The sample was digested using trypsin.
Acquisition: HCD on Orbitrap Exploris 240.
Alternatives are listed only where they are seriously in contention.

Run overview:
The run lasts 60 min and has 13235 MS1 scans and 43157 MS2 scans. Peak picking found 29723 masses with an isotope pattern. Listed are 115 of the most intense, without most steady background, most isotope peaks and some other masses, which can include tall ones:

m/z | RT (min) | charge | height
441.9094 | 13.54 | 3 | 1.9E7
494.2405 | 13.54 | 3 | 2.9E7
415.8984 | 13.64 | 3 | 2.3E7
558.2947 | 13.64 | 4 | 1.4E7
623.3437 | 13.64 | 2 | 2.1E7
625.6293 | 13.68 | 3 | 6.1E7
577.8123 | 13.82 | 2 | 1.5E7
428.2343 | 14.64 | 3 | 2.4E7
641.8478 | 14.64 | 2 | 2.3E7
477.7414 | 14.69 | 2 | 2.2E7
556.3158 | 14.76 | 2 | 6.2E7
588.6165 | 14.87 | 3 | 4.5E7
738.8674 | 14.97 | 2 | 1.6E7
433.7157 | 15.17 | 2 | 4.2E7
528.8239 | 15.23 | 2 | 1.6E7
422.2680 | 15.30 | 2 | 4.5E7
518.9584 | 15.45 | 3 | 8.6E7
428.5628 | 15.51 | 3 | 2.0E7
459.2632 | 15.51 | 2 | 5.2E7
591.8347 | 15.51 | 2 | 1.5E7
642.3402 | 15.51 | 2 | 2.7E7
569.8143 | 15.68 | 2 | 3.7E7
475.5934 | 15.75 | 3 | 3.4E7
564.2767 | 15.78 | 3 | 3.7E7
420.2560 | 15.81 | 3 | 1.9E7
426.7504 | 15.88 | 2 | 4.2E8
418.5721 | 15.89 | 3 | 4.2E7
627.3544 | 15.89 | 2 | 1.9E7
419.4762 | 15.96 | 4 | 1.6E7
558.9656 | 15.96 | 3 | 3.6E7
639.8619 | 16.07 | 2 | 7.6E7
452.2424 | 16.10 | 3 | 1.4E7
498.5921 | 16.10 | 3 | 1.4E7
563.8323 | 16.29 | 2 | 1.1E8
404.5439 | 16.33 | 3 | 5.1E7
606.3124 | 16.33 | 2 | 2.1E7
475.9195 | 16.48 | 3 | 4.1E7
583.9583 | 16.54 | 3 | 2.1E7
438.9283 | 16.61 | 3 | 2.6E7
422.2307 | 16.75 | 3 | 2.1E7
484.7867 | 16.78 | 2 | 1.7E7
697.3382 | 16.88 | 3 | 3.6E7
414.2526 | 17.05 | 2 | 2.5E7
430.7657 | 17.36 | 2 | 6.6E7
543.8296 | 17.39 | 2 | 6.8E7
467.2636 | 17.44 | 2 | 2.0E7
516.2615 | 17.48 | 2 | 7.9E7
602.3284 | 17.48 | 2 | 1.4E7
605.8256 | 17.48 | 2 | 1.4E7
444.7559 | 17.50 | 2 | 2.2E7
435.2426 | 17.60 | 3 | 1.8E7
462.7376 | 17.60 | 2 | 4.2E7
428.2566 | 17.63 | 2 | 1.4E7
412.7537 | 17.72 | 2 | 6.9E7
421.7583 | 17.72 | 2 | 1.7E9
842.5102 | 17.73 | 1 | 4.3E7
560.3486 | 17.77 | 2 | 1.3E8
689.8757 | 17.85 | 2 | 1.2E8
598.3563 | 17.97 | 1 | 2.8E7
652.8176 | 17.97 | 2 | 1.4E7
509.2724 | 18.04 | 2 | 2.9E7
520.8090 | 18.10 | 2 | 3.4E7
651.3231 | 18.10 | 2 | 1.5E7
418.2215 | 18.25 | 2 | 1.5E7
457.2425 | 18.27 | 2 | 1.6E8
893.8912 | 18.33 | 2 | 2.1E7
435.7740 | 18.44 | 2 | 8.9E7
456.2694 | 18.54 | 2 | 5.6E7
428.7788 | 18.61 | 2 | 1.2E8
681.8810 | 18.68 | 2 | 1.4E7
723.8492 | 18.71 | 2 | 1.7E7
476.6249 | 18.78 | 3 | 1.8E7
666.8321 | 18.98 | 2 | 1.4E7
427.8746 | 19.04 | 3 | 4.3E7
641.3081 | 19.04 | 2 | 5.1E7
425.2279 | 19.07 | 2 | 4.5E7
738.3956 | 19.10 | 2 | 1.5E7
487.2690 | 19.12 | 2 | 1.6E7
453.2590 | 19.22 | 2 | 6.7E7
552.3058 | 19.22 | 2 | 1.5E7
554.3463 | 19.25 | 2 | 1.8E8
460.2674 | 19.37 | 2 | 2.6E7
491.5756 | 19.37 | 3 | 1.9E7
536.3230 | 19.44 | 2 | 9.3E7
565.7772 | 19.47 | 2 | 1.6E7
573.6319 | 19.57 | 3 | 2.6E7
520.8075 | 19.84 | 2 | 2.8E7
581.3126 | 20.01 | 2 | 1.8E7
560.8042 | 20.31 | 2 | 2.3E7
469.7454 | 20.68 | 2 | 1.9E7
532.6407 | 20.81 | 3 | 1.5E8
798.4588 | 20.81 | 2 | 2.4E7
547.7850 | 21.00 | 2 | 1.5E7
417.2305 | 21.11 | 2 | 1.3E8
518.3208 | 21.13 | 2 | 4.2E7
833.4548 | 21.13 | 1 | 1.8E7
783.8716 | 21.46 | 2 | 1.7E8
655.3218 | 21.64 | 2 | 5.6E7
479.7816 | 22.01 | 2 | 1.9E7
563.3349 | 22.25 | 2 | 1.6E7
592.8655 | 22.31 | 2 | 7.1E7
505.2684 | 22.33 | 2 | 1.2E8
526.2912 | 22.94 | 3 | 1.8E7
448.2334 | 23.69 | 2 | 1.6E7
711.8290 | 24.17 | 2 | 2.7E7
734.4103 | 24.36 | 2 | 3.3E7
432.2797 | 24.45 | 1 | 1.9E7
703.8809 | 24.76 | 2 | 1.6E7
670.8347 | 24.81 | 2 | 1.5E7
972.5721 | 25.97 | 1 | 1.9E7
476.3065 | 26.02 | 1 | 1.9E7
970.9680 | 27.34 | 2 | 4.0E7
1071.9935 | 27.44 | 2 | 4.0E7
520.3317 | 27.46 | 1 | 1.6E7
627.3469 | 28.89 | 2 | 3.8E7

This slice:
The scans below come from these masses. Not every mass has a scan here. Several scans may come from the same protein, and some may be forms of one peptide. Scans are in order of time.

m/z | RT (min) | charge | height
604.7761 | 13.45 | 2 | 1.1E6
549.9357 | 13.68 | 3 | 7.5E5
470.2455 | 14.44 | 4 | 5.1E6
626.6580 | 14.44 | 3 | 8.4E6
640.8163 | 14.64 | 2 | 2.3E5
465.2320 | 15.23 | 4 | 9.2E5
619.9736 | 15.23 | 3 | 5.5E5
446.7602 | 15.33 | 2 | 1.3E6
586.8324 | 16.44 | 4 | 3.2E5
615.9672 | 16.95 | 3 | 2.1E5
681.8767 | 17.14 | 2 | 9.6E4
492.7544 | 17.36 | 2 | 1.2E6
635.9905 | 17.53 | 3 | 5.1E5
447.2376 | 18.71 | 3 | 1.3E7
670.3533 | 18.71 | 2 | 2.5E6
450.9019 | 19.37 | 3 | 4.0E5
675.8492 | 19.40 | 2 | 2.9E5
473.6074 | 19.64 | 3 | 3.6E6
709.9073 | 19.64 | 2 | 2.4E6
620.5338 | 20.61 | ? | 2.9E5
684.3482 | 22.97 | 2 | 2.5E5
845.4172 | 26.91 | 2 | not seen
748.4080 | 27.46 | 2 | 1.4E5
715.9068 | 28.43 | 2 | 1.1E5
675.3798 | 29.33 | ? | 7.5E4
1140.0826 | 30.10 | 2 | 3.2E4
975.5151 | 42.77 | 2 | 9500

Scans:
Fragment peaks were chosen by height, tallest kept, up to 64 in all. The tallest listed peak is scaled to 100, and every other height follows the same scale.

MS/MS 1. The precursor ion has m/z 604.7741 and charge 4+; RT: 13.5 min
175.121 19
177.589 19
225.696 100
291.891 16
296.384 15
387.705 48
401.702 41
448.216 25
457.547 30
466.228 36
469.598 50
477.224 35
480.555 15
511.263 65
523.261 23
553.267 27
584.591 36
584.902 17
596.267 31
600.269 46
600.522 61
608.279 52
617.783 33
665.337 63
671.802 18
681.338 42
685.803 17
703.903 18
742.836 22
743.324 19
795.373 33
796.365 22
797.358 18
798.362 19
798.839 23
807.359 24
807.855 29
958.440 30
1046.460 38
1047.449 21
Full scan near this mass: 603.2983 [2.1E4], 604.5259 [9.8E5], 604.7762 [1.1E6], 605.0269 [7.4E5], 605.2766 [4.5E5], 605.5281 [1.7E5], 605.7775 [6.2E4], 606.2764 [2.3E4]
Assigned peaks: y(1) +R = 175.12, y(4) +YSQ = 553.27, y(5) +Q = 681.34, y(6) +N[Deamidated] = 796.37, y(8) +SY = 1046.46, y(13)++ = 743.32, y(14)++ +E = 807.86, y(15)+++ +H = 584.59, b(5) = 511.26, b(7) +PG = 665.34, b(8)++ +H = 401.70, b(9)++ +E = 466.23, b(14)++ = 685.80, b(14)+++ = 457.55, y(14)-H2O++ = 798.84, b(13)-H2O++ = 608.28, p-H2O++++ = 600.27, p-NH3++++ = 600.52
Top candidate: RPGAEPGHEGSTGHSYN[Deamidated]QYSQR
Match confidence: moderate, 65%
Runners-up: RPGAEPGHEGSTGHSYNQYSQR as its M+1 isotope (very low, 15%)
Either deamidation, or the instrument picked a heavier isotope.

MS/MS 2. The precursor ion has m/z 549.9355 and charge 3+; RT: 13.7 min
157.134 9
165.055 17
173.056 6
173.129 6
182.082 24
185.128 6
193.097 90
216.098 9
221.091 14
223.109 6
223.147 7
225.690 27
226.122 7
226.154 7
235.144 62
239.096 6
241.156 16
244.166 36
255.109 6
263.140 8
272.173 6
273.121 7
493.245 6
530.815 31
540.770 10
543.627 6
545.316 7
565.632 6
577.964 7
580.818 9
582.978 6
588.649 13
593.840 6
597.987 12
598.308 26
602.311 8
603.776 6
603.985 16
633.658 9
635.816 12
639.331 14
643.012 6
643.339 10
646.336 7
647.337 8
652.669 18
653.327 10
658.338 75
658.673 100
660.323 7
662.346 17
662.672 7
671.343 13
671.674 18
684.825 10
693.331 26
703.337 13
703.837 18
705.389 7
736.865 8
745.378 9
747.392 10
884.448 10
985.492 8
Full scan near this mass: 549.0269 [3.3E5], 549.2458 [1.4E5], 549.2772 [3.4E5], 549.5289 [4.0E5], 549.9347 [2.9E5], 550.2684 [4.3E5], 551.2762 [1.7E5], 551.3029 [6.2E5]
Assigned peaks: y(2) +PK = 244.17, y(6) = 646.34, y(7) +T = 747.39, y(8) +H = 884.45, y(9) +T = 985.49, y(9)++ = 493.25, y(12)++ +GVE = 635.82, y(13)++ +D = 693.33, b(2) +YV = 263.14, y(2)-H2O = 226.15, y(11)-H2O++ = 598.31, y(13)-NH3++ = 684.83, a(2) = 235.14
Top candidate: YVDGVETHTATTEPK
Match confidence: very high, 99%

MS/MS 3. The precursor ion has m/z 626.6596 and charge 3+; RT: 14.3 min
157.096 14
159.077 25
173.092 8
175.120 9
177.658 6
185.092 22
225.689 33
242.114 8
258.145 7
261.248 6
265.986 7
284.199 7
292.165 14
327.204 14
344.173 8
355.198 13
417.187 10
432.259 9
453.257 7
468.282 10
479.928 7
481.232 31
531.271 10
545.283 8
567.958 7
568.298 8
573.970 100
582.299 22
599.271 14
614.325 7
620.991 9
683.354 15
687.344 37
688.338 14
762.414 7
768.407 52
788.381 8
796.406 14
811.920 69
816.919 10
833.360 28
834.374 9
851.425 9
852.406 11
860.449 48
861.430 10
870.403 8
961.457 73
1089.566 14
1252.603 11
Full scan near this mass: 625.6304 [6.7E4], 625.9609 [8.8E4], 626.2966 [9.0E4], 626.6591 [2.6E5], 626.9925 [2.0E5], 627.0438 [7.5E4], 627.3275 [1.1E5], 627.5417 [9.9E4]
Assigned peaks: y(3) +ERK = 432.26, y(8) = 961.46, y(8)++ = 481.23, y(9) +K = 1089.57, y(9)++ = 545.28, y(10) +Y = 1252.60, y(11)++ +L = 683.35, y(13)++ +GI = 768.41, y(14)++ +S = 811.92, y(15)++ +P = 860.45, y(15)+++ = 573.97, b(2) +GT = 159.08, b(15)++ = 788.38, p-NH3+++ = 620.99, internal PS-CO = 157.10, internal PS = 185.09, internal PSG = 242.11, internal SGI = 258.15, internal GIL = 284.20, internal YK = 292.17, internal PSGI = 355.20, internal PSGIL = 468.28
Top candidate: GTPSGILYKPSSEEERK
Match confidence: very high, 99%

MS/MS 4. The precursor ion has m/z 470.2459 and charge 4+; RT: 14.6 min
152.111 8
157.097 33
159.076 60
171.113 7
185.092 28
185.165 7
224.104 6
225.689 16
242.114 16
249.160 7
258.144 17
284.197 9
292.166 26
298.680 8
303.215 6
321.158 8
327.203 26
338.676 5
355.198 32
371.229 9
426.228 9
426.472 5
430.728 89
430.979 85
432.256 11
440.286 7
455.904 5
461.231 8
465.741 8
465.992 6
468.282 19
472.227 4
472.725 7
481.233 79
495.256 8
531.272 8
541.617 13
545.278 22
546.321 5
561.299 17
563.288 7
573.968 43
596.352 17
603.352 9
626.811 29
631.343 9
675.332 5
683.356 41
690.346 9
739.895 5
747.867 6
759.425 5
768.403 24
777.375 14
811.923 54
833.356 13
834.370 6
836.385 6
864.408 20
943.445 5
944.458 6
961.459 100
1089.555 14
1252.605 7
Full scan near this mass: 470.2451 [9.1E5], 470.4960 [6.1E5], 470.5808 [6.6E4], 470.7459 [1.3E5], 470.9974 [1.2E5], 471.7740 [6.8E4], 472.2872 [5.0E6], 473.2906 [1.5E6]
Same neutral mass as scan 3, at another charge and at about the same time. Recurring here: that scan's y(8)++, y(9), y(9)++, y(10), y(11)++, y(13)++, y(14)++ and y(15)+++.
Assigned peaks: y(2) +RK = 303.22, y(2)++ = 152.11, y(3) +E = 432.26, y(4) +E = 561.30, y(5) +E = 690.35, y(6) +S = 777.38, y(7) +S = 864.41, y(8) +P = 961.46, y(8)++ = 481.23, y(8)+++ = 321.16, y(9) +K = 1089.56, y(9)++ = 545.28, y(10) +Y = 1252.61, y(10)++ = 626.81, y(11)++ +L = 683.36, y(11)+++ = 455.90, y(12)++ +I = 739.90, y(13)++ +G = 768.40, y(14)++ +S = 811.92, y(14)+++ = 541.62, y(15)+++ +P = 573.97, y(15)++++ = 430.73, b(2) +GT = 159.08, y(8)-H2O = 943.45, y(8)-H2O++ = 472.23, b(6)-H2O = 495.26, p-H2O++++ = 465.74, p-NH3++++ = 465.99, internal PS-CO = 157.10, internal GI = 171.11, internal PS = 185.09, internal PSG-H2O = 224.10, internal PSG = 242.11, internal SGI = 258.14, internal GIL = 284.20, internal YK = 292.17, internal PSGI = 355.20, internal SGIL = 371.23, internal PSGIL = 468.28, internal PSGILY = 631.34, y(15)++++ isotope = 430.98
Top candidate: GTPSGILYKPSSEEERK
Match confidence: very high, 99%

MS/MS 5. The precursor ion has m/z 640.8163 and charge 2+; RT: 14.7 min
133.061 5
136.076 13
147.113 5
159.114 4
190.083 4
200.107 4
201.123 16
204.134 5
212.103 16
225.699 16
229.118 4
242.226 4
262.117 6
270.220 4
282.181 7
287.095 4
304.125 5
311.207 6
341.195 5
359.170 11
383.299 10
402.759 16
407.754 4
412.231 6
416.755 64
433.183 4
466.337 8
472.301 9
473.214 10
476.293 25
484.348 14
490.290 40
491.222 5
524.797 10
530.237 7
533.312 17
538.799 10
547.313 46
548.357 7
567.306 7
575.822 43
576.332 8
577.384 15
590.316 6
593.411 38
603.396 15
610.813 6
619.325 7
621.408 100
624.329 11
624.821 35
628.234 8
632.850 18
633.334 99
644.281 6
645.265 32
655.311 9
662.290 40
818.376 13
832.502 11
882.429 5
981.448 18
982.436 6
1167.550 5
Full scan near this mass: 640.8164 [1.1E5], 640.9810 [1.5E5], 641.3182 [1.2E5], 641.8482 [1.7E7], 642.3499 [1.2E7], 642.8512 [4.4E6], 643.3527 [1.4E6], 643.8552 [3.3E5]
Assigned peaks: y(1) +K = 147.11, y(2) +G = 204.13, y(3) +H = 341.20, y(4) +A = 412.23, y(6) +NE = 655.31, y(7) +Y = 818.38, y(8) +Y = 981.45, y(8)++ = 491.22, y(10) +SV = 1167.55, b(2) +IS = 201.12, b(3)-H2O = 282.18, imm Y = 136.08
Top candidate: ISVYYNEAHGK
Match confidence: high, 90%

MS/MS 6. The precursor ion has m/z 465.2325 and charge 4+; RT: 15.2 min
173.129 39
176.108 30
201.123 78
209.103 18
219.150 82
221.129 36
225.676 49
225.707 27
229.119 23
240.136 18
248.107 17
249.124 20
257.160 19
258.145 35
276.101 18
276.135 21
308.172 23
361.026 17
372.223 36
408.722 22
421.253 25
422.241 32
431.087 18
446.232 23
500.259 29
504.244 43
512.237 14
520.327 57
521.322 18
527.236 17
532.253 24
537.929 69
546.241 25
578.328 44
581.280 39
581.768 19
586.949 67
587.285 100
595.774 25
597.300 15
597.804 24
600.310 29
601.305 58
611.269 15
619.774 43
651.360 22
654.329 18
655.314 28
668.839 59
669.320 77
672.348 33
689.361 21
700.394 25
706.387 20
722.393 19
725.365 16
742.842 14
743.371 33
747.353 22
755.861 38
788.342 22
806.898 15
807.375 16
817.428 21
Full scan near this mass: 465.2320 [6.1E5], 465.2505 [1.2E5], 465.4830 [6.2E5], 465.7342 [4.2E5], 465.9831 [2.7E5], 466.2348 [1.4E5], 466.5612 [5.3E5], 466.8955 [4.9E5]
Assigned peaks: y(3) +FQK = 422.24, y(5) +GV = 578.33, y(6) +Q = 706.39, y(10)++ = 600.31, y(11)++ +H = 668.84, y(11)+++ = 446.23, y(12)++ +C[Propionamide] = 755.86, y(12)+++ = 504.24, y(13)+++ +T = 537.93, y(14)+++ +F = 586.95, y(2)-H2O = 257.16, y(2)-NH3 = 258.15, y(6)-NH3 = 689.36, y(12)-NH3++ = 747.35, a(2) = 219.15, y(14)+++ isotope = 587.29
Top candidate: VFTC[Propionamide]HVEHQQGVFQK
Match confidence: very high, 99%

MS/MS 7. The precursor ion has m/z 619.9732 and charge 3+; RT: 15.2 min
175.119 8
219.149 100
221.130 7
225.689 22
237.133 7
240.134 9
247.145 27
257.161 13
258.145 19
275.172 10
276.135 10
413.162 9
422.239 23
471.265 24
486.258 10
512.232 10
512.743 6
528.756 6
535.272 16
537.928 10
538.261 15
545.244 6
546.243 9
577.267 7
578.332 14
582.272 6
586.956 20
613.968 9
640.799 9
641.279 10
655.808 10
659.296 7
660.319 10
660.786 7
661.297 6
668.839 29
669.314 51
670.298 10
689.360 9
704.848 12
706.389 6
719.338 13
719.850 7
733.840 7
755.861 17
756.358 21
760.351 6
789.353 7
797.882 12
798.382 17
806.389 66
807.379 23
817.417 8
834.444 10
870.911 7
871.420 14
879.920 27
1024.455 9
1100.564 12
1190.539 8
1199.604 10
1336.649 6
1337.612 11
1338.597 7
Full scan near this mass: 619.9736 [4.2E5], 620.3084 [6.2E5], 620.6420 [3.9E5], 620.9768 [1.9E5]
The same neutral mass as scan 6, at another charge and at about the same time. The peaks in common include that scan's y(3), y(5), y(6), y(11)++, y(12)++ and y(13)+++.
Assigned peaks: y(2) +QK = 275.17, y(3) +F = 422.24, y(5) +GV = 578.33, y(6) +Q = 706.39, y(7) +Q = 834.44, y(8)++ +H = 486.26, y(9) +E = 1100.56, y(10) +V = 1199.60, y(11) +H = 1336.65, y(11)++ = 668.84, y(12)++ +C[Propionamide] = 755.86, y(13)++ +T = 806.39, y(13)+++ = 537.93, y(14)++ +F = 879.92, b(2) +VF = 247.15, b(5) +TC[Propionamide]H = 659.30, b(8) +VEH = 1024.46, b(8)++ = 512.74, b(10)++ +QQ = 640.80, b(11) +G = 1337.61, b(11)++ = 669.31, y(2)-H2O = 257.16, y(2)-NH3 = 258.15, y(6)-NH3 = 689.36, y(7)-NH3 = 817.42, y(11)-NH3++ = 660.32, y(13)-NH3++ = 797.88, y(14)-H2O++ = 870.91, y(14)-NH3++ = 871.42, b(5)-H2O = 641.28, b(11)-NH3++ = 660.79, a(2) = 219.15, p-H2O+++ = 613.97, internal HV = 237.13, internal FQ = 276.14, internal TC[Propionamide]H = 413.16, internal TC[Propionamide]HV = 512.23, y(13)+++ isotope = 538.26, y(12)++ isotope = 756.36, y(13)-NH3++ isotope = 798.38
Top candidate: VFTC[Propionamide]HVEHQQGVFQK
Match confidence: very high, 99%

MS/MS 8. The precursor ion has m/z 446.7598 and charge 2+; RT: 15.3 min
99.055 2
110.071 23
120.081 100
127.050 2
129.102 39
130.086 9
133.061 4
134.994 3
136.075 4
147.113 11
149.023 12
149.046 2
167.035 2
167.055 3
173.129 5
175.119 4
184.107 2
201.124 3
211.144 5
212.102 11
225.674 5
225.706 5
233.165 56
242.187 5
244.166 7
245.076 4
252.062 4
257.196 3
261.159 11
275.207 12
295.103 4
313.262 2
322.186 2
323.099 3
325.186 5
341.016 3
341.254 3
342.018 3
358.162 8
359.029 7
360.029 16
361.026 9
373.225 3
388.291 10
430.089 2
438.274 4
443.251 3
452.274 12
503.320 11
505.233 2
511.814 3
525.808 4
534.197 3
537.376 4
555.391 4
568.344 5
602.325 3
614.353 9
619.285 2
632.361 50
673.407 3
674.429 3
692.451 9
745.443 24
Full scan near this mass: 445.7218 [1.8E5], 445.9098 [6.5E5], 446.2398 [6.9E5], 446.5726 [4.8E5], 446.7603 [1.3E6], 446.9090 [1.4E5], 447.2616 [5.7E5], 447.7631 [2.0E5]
Assigned peaks: y(1) +K = 147.11, y(2) +K = 275.21, y(3) +I = 388.29, y(4) +D = 503.32, y(5) +E = 632.36, y(6) +L = 745.44, y(6)++ = 373.23, b(2) +FL = 261.16, b(4) +ED = 505.23, y(1)-H2O = 129.10, y(1)-NH3 = 130.09, y(2)-H2O = 257.20, y(5)-H2O = 614.35, a(2) = 233.17, internal IK = 242.19, internal ED = 245.08, internal LED = 358.16, imm F = 120.08
Top candidate: FLEDIKK
Match confidence: very high, 99%

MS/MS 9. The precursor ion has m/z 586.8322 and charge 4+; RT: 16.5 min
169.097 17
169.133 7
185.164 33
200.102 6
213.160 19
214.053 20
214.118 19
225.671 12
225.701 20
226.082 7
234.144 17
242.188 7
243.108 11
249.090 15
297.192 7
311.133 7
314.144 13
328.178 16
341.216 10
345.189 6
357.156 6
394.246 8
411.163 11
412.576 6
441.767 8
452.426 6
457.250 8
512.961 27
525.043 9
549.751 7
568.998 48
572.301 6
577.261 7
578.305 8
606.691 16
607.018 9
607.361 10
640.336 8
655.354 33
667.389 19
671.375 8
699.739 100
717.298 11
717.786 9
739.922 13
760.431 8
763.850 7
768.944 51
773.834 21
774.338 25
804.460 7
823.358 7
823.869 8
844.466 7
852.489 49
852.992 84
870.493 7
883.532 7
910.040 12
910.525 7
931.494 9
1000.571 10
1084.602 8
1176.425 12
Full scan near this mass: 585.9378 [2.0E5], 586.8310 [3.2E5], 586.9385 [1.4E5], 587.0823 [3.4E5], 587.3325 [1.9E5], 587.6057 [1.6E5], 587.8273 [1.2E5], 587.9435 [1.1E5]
Assigned peaks: y(4) = 457.25, y(6) +PT = 655.35, y(6)++ = 328.18, y(8) +SK = 870.49, y(10) +TI = 1084.60, y(14)++ = 768.94, y(14)+++ = 512.96, y(15)++ +A = 804.46, y(16)++ +P = 852.99, y(16)+++ = 569.00, y(17)+++ +L = 606.69, b(2) +VN = 214.12, b(6) = 640.34, y(14)-NH3++ = 760.43, y(16)-NH3++ = 844.47, y(19)-NH3++ = 1000.57, b(3)-NH3 = 311.13, internal NQA = 314.14
Top candidate: VNNQALPAPVQKTISKPTGQPR
Match confidence: high, 90%

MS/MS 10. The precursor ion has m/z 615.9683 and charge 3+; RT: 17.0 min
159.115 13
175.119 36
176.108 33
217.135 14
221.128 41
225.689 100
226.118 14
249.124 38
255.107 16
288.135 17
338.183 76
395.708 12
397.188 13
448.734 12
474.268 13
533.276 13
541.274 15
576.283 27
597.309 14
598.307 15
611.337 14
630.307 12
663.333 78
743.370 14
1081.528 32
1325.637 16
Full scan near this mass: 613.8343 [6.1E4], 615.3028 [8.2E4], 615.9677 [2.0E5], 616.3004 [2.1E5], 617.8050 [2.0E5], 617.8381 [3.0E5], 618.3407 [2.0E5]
Assigned peaks: y(5) = 474.27, y(9)++ = 448.73, y(11)++ +GQ = 541.27, y(13)++ +PF = 663.33, b(2) +FT = 249.12, b(3)-H2O = 288.14, a(2) = 221.13
Top candidate: FTGSQPFGQGVEHAAANK
Match confidence: high, 90%

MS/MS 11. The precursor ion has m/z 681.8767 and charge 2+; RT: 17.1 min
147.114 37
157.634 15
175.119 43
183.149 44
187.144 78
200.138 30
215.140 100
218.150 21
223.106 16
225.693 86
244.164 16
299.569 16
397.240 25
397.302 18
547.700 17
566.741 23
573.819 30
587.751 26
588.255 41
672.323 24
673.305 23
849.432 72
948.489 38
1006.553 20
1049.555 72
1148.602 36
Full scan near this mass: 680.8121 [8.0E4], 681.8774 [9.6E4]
Assigned peaks: y(1) +K = 147.11, y(2) +P = 244.16, y(9) = 849.43, y(10) +V = 948.49, y(11) +T = 1049.56, y(12) +V = 1148.60, b(2) +TL = 215.14, b(4)-H2O = 397.24, a(2) = 187.14
Top candidate: TLVTVSSASTTAPK
Match confidence: high, 90%

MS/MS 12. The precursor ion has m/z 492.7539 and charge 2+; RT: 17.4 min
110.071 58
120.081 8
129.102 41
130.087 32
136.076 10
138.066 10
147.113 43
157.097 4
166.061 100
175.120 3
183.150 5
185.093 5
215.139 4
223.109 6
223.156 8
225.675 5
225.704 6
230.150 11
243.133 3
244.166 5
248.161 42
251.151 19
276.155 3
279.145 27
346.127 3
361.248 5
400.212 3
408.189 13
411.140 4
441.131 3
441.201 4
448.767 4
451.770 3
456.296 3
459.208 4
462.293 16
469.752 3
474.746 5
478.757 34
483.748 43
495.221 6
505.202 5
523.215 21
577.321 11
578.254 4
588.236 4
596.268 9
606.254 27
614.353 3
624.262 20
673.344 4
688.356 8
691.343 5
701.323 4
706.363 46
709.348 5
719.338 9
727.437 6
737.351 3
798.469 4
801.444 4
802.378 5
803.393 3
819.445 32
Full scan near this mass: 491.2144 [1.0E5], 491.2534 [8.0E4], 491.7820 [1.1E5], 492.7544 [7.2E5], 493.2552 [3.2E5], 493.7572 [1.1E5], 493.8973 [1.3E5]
Assigned peaks: y(1) +K = 147.11, y(2) +T = 248.16, y(3) +L = 361.25, y(4) +T = 462.29, y(5) +D = 577.32, y(6) +E = 706.36, y(7) +L = 819.45, b(1) +[Formyl]-H = 166.06, b(2) +L = 279.15, b(3) +E = 408.19, b(4) +D = 523.22, b(5) +T = 624.26, b(6) +L = 737.35, y(1)-H2O = 129.10, y(1)-NH3 = 130.09, y(2)-H2O = 230.15, y(6)-H2O = 688.36, y(7)-H2O = 801.44, b(4)-H2O = 505.20, b(5)-H2O = 606.25, b(6)-H2O = 719.34, a(1) = 138.07, a(2) = 251.15, a(4) = 495.22, a(5) = 596.27, a(6) = 709.35, p-H2O++ = 483.75, internal TL = 215.14, internal LE = 243.13, internal EDT = 346.13, internal LEDT = 459.21, imm H = 110.07
Top candidate: [Formyl]-HLEDTLTK
Match confidence: high, 90%

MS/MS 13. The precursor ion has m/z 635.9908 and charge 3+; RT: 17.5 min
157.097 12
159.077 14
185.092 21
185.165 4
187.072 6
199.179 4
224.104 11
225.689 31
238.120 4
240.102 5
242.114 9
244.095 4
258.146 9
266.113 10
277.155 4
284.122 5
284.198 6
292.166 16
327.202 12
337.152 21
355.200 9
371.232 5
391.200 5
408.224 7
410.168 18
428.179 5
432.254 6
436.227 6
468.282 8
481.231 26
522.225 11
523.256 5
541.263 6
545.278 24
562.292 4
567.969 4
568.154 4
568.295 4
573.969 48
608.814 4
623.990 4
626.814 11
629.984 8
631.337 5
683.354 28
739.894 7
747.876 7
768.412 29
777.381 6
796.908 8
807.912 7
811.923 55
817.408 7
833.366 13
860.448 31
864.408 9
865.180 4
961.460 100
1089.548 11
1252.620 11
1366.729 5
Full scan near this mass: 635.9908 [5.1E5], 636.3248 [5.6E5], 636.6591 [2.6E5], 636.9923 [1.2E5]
Compared with scan 3, the neutral mass is about 27.99 Da heavier. Recurring here: that scan's y(9), y(9)++, y(10), y(11)++, y(13)++, y(14)++, y(15)++ and y(15)+++. Moved by the same mass: scan 3's b(2) to 187.07.
Assigned peaks: y(3) +ERK = 432.25, y(6) +SEE = 777.38, y(7) +S = 864.41, y(8) +P = 961.46, y(8)++ = 481.23, y(9) +K = 1089.55, y(9)++ = 545.28, y(10) +Y = 1252.62, y(10)++ = 626.81, y(11)++ +L = 683.35, y(12)++ +I = 739.89, y(13)++ +G = 768.41, y(14)++ +S = 811.92, y(15)++ +P = 860.45, y(15)+++ = 573.97, b(2) +[Formyl]-GT = 187.07, b(3) +P = 284.12, b(5) +SG = 428.18, b(6) +I = 541.26, b(8) +LY = 817.41, b(12)++ = 608.81, b(3)-H2O = 266.11, b(5)-H2O = 410.17, b(6)-H2O = 523.26, a(2) = 159.08, p-H2O+++ = 629.98, internal PS-CO = 157.10, internal PS = 185.09, internal PSG-H2O = 224.10, internal PSG = 242.11, internal SGI = 258.15, internal LY = 277.16, internal GIL = 284.20, internal YK = 292.17, internal PSGI = 355.20, internal SGIL = 371.23, internal PSGIL = 468.28
Top candidate: [Formyl]-GTPSGILYKPSSEEERK
Match confidence: high, 85%

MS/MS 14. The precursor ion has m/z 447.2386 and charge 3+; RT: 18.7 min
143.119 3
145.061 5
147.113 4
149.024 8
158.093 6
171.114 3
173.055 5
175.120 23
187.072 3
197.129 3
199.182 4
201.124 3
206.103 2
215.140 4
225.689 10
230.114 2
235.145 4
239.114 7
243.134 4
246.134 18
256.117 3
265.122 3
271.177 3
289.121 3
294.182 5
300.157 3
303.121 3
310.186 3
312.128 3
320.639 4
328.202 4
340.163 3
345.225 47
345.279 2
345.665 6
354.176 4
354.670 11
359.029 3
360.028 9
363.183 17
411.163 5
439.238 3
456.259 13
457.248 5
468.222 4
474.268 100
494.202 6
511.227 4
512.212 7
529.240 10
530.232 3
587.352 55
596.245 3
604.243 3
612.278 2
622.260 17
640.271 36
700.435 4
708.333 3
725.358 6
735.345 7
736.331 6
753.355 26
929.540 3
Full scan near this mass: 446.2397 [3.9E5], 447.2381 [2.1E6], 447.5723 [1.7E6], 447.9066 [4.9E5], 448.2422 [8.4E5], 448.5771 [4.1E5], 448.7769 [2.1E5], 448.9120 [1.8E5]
Assigned peaks: y(1) +R = 175.12, y(3) +GL = 345.23, y(4) +E = 474.27, y(5) +L = 587.35, y(5)++ = 294.18, y(6) +I = 700.44, y(8) +TQ = 929.54, b(2) +GD = 173.06, b(4) +TH = 411.16, b(5) +T = 512.21, b(6) +Q = 640.27, b(6)++ = 320.64, b(7) +I = 753.36, y(1)-NH3 = 158.09, y(2)-NH3 = 271.18, y(3)-NH3 = 328.20, y(4)-H2O = 456.26, b(5)-H2O = 494.20, b(6)-H2O = 622.26, b(6)-NH3++ = 312.13, b(7)-H2O = 735.35, b(7)-NH3 = 736.33, a(2) = 145.06, a(6) = 612.28, a(7) = 725.36, internal GL-CO = 143.12, internal GL = 171.11, internal EG = 187.07, internal LE-CO = 215.14, internal TQ = 230.11, internal TH = 239.11, internal LE = 243.13, internal LEG = 300.16, internal THT = 340.16, internal THTQ = 468.22
Top candidate: GDTHTQILEGLR
Match confidence: very high, 99%

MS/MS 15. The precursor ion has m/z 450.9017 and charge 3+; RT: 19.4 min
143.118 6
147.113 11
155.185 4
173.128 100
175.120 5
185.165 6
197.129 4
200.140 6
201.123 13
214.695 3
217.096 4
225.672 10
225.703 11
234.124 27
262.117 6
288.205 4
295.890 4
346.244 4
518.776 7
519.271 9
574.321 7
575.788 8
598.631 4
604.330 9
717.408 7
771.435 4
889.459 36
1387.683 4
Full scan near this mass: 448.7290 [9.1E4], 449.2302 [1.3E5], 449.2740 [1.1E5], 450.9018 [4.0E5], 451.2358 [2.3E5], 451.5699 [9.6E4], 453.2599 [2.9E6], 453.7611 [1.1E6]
Assigned peaks: y(1) +K = 147.11, y(3) +AK = 346.24, y(5) +EE = 604.33, y(6) +I = 717.41, y(8) +GD = 889.46, y(9)++ +F = 518.78, y(10)++ +N = 575.79, b(2) +SI = 201.12, a(2) = 173.13, internal AK = 200.14, internal NF-CO = 234.12, internal NF = 262.12
Top candidate: SINFGDIEEAKK
Match confidence: very high, 99%

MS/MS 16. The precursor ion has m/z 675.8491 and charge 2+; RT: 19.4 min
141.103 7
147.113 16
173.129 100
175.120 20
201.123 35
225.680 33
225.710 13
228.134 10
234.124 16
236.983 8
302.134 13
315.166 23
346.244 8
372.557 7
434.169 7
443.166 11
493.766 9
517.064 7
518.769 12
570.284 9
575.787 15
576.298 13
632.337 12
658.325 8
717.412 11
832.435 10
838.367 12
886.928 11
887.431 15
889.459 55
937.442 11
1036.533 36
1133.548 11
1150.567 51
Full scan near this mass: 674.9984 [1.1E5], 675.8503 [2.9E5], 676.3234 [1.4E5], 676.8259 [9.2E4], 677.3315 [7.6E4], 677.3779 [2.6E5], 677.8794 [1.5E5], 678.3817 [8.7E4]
The same neutral mass as scan 15, at another charge and at about the same time. Recurring here: scan 15's b(2), y(1), y(3), y(6), y(8), y(9)++ and y(10)++.
Assigned peaks: y(1) +K = 147.11, y(3) +AK = 346.24, y(6) +IEE = 717.41, y(7) +D = 832.44, y(8) +G = 889.46, y(9) +F = 1036.53, y(9)++ = 518.77, y(10) +N = 1150.57, y(10)++ = 575.79, y(11)++ +I = 632.34, b(2) +SI = 201.12, b(3) +N = 315.17, y(10)-NH3 = 1133.55, a(2) = 173.13, internal IN = 228.13, internal NFGD = 434.17
Top candidate: SINFGDIEEAKK
Match confidence: very high, 99%

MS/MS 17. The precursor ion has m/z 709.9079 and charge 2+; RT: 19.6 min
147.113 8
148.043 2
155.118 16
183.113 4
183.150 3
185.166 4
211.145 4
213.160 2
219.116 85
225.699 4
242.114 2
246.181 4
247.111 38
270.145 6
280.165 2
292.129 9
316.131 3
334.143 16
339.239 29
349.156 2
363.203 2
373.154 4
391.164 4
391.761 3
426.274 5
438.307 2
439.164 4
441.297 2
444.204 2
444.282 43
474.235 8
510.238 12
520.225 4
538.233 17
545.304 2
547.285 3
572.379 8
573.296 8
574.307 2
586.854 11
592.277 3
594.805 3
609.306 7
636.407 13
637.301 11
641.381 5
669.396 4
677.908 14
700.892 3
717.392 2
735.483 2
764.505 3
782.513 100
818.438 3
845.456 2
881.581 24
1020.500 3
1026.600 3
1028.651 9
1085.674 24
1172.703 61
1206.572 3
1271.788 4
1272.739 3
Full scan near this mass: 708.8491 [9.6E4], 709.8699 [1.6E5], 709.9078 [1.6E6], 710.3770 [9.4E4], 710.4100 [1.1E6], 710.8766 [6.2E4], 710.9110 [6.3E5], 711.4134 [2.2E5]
Assigned peaks: y(1) +K = 147.11, y(2) +V = 246.18, y(4) +PT = 444.28, y(5) +K = 572.38, y(7) +PL = 782.51, y(7)++ = 391.76, y(8) +V = 881.58, y(8)++ = 441.30, y(9) +F = 1028.65, y(10) +G = 1085.67, y(11) +S = 1172.70, y(11)++ = 586.85, b(2) +M[Oxidation]V = 247.11, b(3) +S = 334.14, b(4) +G = 391.16, b(5) +F = 538.23, b(6) +V = 637.30, y(4)-H2O = 426.27, y(7)-H2O = 764.51, b(2)-CH4SO = 183.11, b(3)-CH4SO = 270.15, b(3)-H2O = 316.13, b(4)-H2O = 373.15, b(5)-CH4SO = 474.24, b(5)-H2O = 520.23, a(2) = 219.12, a(5) = 510.24, a(6) = 609.31, p-CH4SO++ = 677.91, internal PL-CO = 183.15, internal PL = 211.15, internal SGF = 292.13, internal PLK = 339.24, internal VPLK = 438.31, internal PLKPTV = 636.41
Top candidate: M[Oxidation]VSGFVPLKPTVK
Match confidence: very high, 99%

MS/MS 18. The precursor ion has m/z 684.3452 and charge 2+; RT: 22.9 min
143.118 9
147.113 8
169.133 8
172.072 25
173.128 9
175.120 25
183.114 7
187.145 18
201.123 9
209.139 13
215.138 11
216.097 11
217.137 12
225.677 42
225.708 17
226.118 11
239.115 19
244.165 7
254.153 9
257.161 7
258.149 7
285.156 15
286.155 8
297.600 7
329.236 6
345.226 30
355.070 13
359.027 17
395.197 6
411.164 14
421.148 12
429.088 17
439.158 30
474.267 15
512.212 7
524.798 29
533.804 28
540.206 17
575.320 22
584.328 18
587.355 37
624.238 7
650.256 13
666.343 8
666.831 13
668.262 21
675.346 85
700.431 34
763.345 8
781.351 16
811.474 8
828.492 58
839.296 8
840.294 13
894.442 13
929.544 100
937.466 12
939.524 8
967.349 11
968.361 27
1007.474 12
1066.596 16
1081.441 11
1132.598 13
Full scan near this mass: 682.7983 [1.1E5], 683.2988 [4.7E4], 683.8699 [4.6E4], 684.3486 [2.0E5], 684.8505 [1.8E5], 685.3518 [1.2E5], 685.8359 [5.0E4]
Compared with scan 14, the neutral mass is about 27.98 Da heavier. The peaks in common include that scan's y(1), y(3), y(4), y(5), y(6) and y(8). Moved by the same mass: that scan's b(5) to 540.21, b(6) to 668.26, b(7) to 781.35.
Assigned peaks: y(1) +R = 175.12, y(3) +GL = 345.23, y(4) +E = 474.27, y(5) +L = 587.36, y(6) +I = 700.43, y(7) +Q = 828.49, y(8) +T = 929.54, y(9) +H = 1066.60, y(9)++ = 533.80, y(10)++ +T = 584.33, b(4) = 439.16, b(5) +T = 540.21, b(6) +Q = 668.26, b(7) +I = 781.35, b(8) +L = 894.44, y(7)-NH3 = 811.47, y(9)-H2O++ = 524.80, y(10)-H2O++ = 575.32, b(4)-H2O = 421.15, b(6)-H2O = 650.26, b(7)-H2O = 763.35, a(4) = 411.16, a(5) = 512.21, p-H2O++ = 675.35, internal TH = 239.12
Top candidate: [Formyl]-GDTHTQILEGLR
Match confidence: high, 85%

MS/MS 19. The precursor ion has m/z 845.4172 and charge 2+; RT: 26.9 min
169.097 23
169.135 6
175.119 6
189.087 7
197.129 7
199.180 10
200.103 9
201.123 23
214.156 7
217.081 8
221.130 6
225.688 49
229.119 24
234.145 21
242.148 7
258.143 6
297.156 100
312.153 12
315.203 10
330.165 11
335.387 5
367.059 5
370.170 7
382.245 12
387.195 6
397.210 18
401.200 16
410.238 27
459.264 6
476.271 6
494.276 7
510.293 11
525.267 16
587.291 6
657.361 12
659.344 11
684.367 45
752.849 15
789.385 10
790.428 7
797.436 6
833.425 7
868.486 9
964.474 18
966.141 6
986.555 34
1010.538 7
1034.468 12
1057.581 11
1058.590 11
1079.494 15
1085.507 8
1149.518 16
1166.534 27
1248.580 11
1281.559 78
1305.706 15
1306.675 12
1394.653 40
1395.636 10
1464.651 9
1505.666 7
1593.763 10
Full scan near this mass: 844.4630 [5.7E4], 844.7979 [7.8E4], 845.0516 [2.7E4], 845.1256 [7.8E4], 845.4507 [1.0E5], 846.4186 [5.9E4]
Assigned peaks: y(2) +SK = 234.15, y(3) +Y = 397.21, y(4) +L = 510.29, y(5) +F = 657.36, y(8) +GSY = 964.47, y(9) +D = 1079.49, y(10) +S = 1166.53, b(2) +PA = 169.10, b(3) +Q = 297.16, b(4) +L = 410.24, y(10)-NH3 = 1149.52, y(13)-NH3++ = 752.85, a(4) = 382.25
Top candidate: PAQLNSDGSYFLYSK
Match confidence: high, 90%

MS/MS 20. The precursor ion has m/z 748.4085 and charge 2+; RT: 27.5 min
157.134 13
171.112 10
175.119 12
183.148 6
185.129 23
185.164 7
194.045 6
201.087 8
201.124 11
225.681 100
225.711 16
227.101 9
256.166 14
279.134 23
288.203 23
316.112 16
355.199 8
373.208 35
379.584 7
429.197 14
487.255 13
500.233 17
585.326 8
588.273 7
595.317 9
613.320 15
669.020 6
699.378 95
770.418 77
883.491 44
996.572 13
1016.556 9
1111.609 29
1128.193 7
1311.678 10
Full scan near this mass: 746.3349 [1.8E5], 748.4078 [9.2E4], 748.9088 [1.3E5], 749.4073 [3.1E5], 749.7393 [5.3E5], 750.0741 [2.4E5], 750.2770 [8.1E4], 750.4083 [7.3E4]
Assigned peaks: y(1) +R = 175.12, y(2) +L = 288.20, y(6) = 699.38, y(7) +A = 770.42, y(8) +L = 883.49, y(10) +DL = 1111.61, b(2) +AL = 185.13, b(3) +A = 256.17, b(5) +ED = 500.23, b(6) +L = 613.32, a(2) = 157.13, a(6) = 585.33, internal AE = 201.09, internal AED = 316.11, internal LAED = 429.20
Top candidate: ALAEDLLAPQADLR
Match confidence: very high, 99%

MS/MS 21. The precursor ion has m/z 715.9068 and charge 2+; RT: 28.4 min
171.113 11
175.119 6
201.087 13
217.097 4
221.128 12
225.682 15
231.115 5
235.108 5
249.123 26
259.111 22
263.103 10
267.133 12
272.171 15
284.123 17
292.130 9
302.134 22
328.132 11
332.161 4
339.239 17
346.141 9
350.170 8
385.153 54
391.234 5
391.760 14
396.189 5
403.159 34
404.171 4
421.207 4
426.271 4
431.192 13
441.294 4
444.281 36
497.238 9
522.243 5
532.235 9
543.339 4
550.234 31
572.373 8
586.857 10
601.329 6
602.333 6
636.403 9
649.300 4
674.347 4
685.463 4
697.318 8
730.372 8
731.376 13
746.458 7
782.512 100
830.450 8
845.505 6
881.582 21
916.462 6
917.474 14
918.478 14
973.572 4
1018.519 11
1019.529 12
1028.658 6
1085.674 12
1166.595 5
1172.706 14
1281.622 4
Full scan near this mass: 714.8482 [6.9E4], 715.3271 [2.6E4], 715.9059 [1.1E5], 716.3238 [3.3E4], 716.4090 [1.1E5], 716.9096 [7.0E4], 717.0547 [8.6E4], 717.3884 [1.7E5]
Compared with scan 17, this peptide measures about 12.00 Da heavier. The peaks in common include scan 17's y(7), y(7)++, y(8), y(8)++, y(9), y(10), y(11) and y(11)++. Shifted by that mass: scan 17's b(2) to 259.11, b(3) to 346.14, b(4) to 403.16, b(5) to 550.23, b(6) to 649.30.
Assigned peaks: y(4) = 444.28, y(5) +K = 572.37, y(6) +L = 685.46, y(7) +P = 782.51, y(7)++ = 391.76, y(8) +V = 881.58, y(8)++ = 441.29, y(9) +F = 1028.66, y(10) +G = 1085.67, y(10)++ = 543.34, y(11) +S = 1172.71, y(11)++ = 586.86, b(2) +[Formyl]-MV = 259.11, b(3) +S = 346.14, b(4) +G = 403.16, b(5) +F = 550.23, b(6) +V = 649.30, y(4)-H2O = 426.27, b(3)-H2O = 328.13, b(4)-H2O = 385.15, a(2) = 231.12, internal SGF = 292.13, internal PLK = 339.24
Top candidate: [Formyl]-MVSGFVPLKPTVK
Match confidence: high, 85%

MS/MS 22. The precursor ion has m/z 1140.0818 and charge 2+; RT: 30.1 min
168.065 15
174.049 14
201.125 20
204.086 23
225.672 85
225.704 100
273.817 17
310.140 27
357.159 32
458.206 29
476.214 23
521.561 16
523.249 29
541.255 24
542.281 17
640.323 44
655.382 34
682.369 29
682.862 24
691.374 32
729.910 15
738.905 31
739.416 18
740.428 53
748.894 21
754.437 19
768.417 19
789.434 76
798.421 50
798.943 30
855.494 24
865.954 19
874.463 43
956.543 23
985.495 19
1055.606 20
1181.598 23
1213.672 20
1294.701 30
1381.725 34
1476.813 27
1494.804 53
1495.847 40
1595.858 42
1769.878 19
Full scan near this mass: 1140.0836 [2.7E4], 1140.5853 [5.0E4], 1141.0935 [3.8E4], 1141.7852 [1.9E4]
Assigned peaks: y(3) +SGF = 310.14, b(6) = 541.26, b(7) +V = 640.32, b(8) +K = 768.42, b(12) = 1181.60, b(13) +L = 1294.70, b(14) +S = 1381.73, b(14)++ = 691.37, b(15) +L = 1494.80, b(16) +T = 1595.86, b(16)++ = 798.42, b(17) +C[Propionamide] = 1769.88, b(19)++ +TV = 985.50, b(6)-H2O = 523.25, b(14)-H2O++ = 682.37, b(14)-NH3++ = 682.86, b(15)-H2O = 1476.81, b(15)-H2O++ = 738.91, b(16)-H2O++ = 789.43, a(8) = 740.43, internal SLTC[Propionamide] = 476.21
Top candidate: ESGPGLVKPSQTLSLTC[Propionamide]TVSGF
Match confidence: high, 90%

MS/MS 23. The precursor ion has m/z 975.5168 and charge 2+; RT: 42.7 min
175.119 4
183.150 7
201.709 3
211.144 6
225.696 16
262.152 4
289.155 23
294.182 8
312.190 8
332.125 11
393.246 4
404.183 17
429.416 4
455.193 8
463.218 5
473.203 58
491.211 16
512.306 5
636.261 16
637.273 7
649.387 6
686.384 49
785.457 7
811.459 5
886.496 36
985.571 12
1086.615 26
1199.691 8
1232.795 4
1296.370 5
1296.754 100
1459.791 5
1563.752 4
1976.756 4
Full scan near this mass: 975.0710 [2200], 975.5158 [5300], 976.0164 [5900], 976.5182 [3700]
Assigned peaks: y(1) +R = 175.12, y(2) +S = 262.15, y(6) = 686.38, y(7) +V = 785.46, y(8) +T = 886.50, y(9) +V = 985.57, y(10) +T = 1086.62, y(11) +I = 1199.69, y(12) +P = 1296.75, b(2) +[Formyl]-LF = 289.16, b(3) +D = 404.18, b(4) +S = 491.21, b(4)-H2O = 473.20, b(5)-H2O = 636.26, a(4) = 463.22, internal PI-CO = 183.15, internal PI = 211.14, internal PIT-H2O = 294.18, internal PIT = 312.19, internal PITVT = 512.31
Top candidate: [Formyl]-LFDSYPITVTVPEVVSR
Match confidence: high, 90%

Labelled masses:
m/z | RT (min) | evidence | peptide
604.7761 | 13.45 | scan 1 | RPGAEPGHEGSTGHSYN[Deamidated]QYSQR (uncertain)
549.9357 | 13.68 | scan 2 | YVDGVETHTATTEPK
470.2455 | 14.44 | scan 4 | GTPSGILYKPSSEEERK
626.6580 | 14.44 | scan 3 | GTPSGILYKPSSEEERK
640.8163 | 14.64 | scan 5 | ISVYYNEAHGK
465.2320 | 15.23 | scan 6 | VFTC[Propionamide]HVEHQQGVFQK
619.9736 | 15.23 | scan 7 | VFTC[Propionamide]HVEHQQGVFQK
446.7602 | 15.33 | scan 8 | FLEDIKK
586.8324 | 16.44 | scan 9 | VNNQALPAPVQKTISKPTGQPR
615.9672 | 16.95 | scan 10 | FTGSQPFGQGVEHAAANK
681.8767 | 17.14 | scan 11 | TLVTVSSASTTAPK
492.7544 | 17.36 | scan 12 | [Formyl]-HLEDTLTK
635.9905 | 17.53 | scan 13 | [Formyl]-GTPSGILYKPSSEEERK
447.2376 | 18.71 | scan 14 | GDTHTQILEGLR
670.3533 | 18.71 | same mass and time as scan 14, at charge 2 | GDTHTQILEGLR
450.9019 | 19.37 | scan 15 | SINFGDIEEAKK
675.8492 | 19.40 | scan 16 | SINFGDIEEAKK
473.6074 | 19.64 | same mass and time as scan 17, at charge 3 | M[Oxidation]VSGFVPLKPTVK
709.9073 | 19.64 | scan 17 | M[Oxidation]VSGFVPLKPTVK
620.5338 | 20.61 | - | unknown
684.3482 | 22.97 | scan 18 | [Formyl]-GDTHTQILEGLR
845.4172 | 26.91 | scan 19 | PAQLNSDGSYFLYSK
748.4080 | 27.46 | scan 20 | ALAEDLLAPQADLR
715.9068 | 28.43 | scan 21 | [Formyl]-MVSGFVPLKPTVK
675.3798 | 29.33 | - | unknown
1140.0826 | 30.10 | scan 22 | ESGPGLVKPSQTLSLTC[Propionamide]TVSGF
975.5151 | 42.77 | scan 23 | [Formyl]-LFDSYPITVTVPEVVSR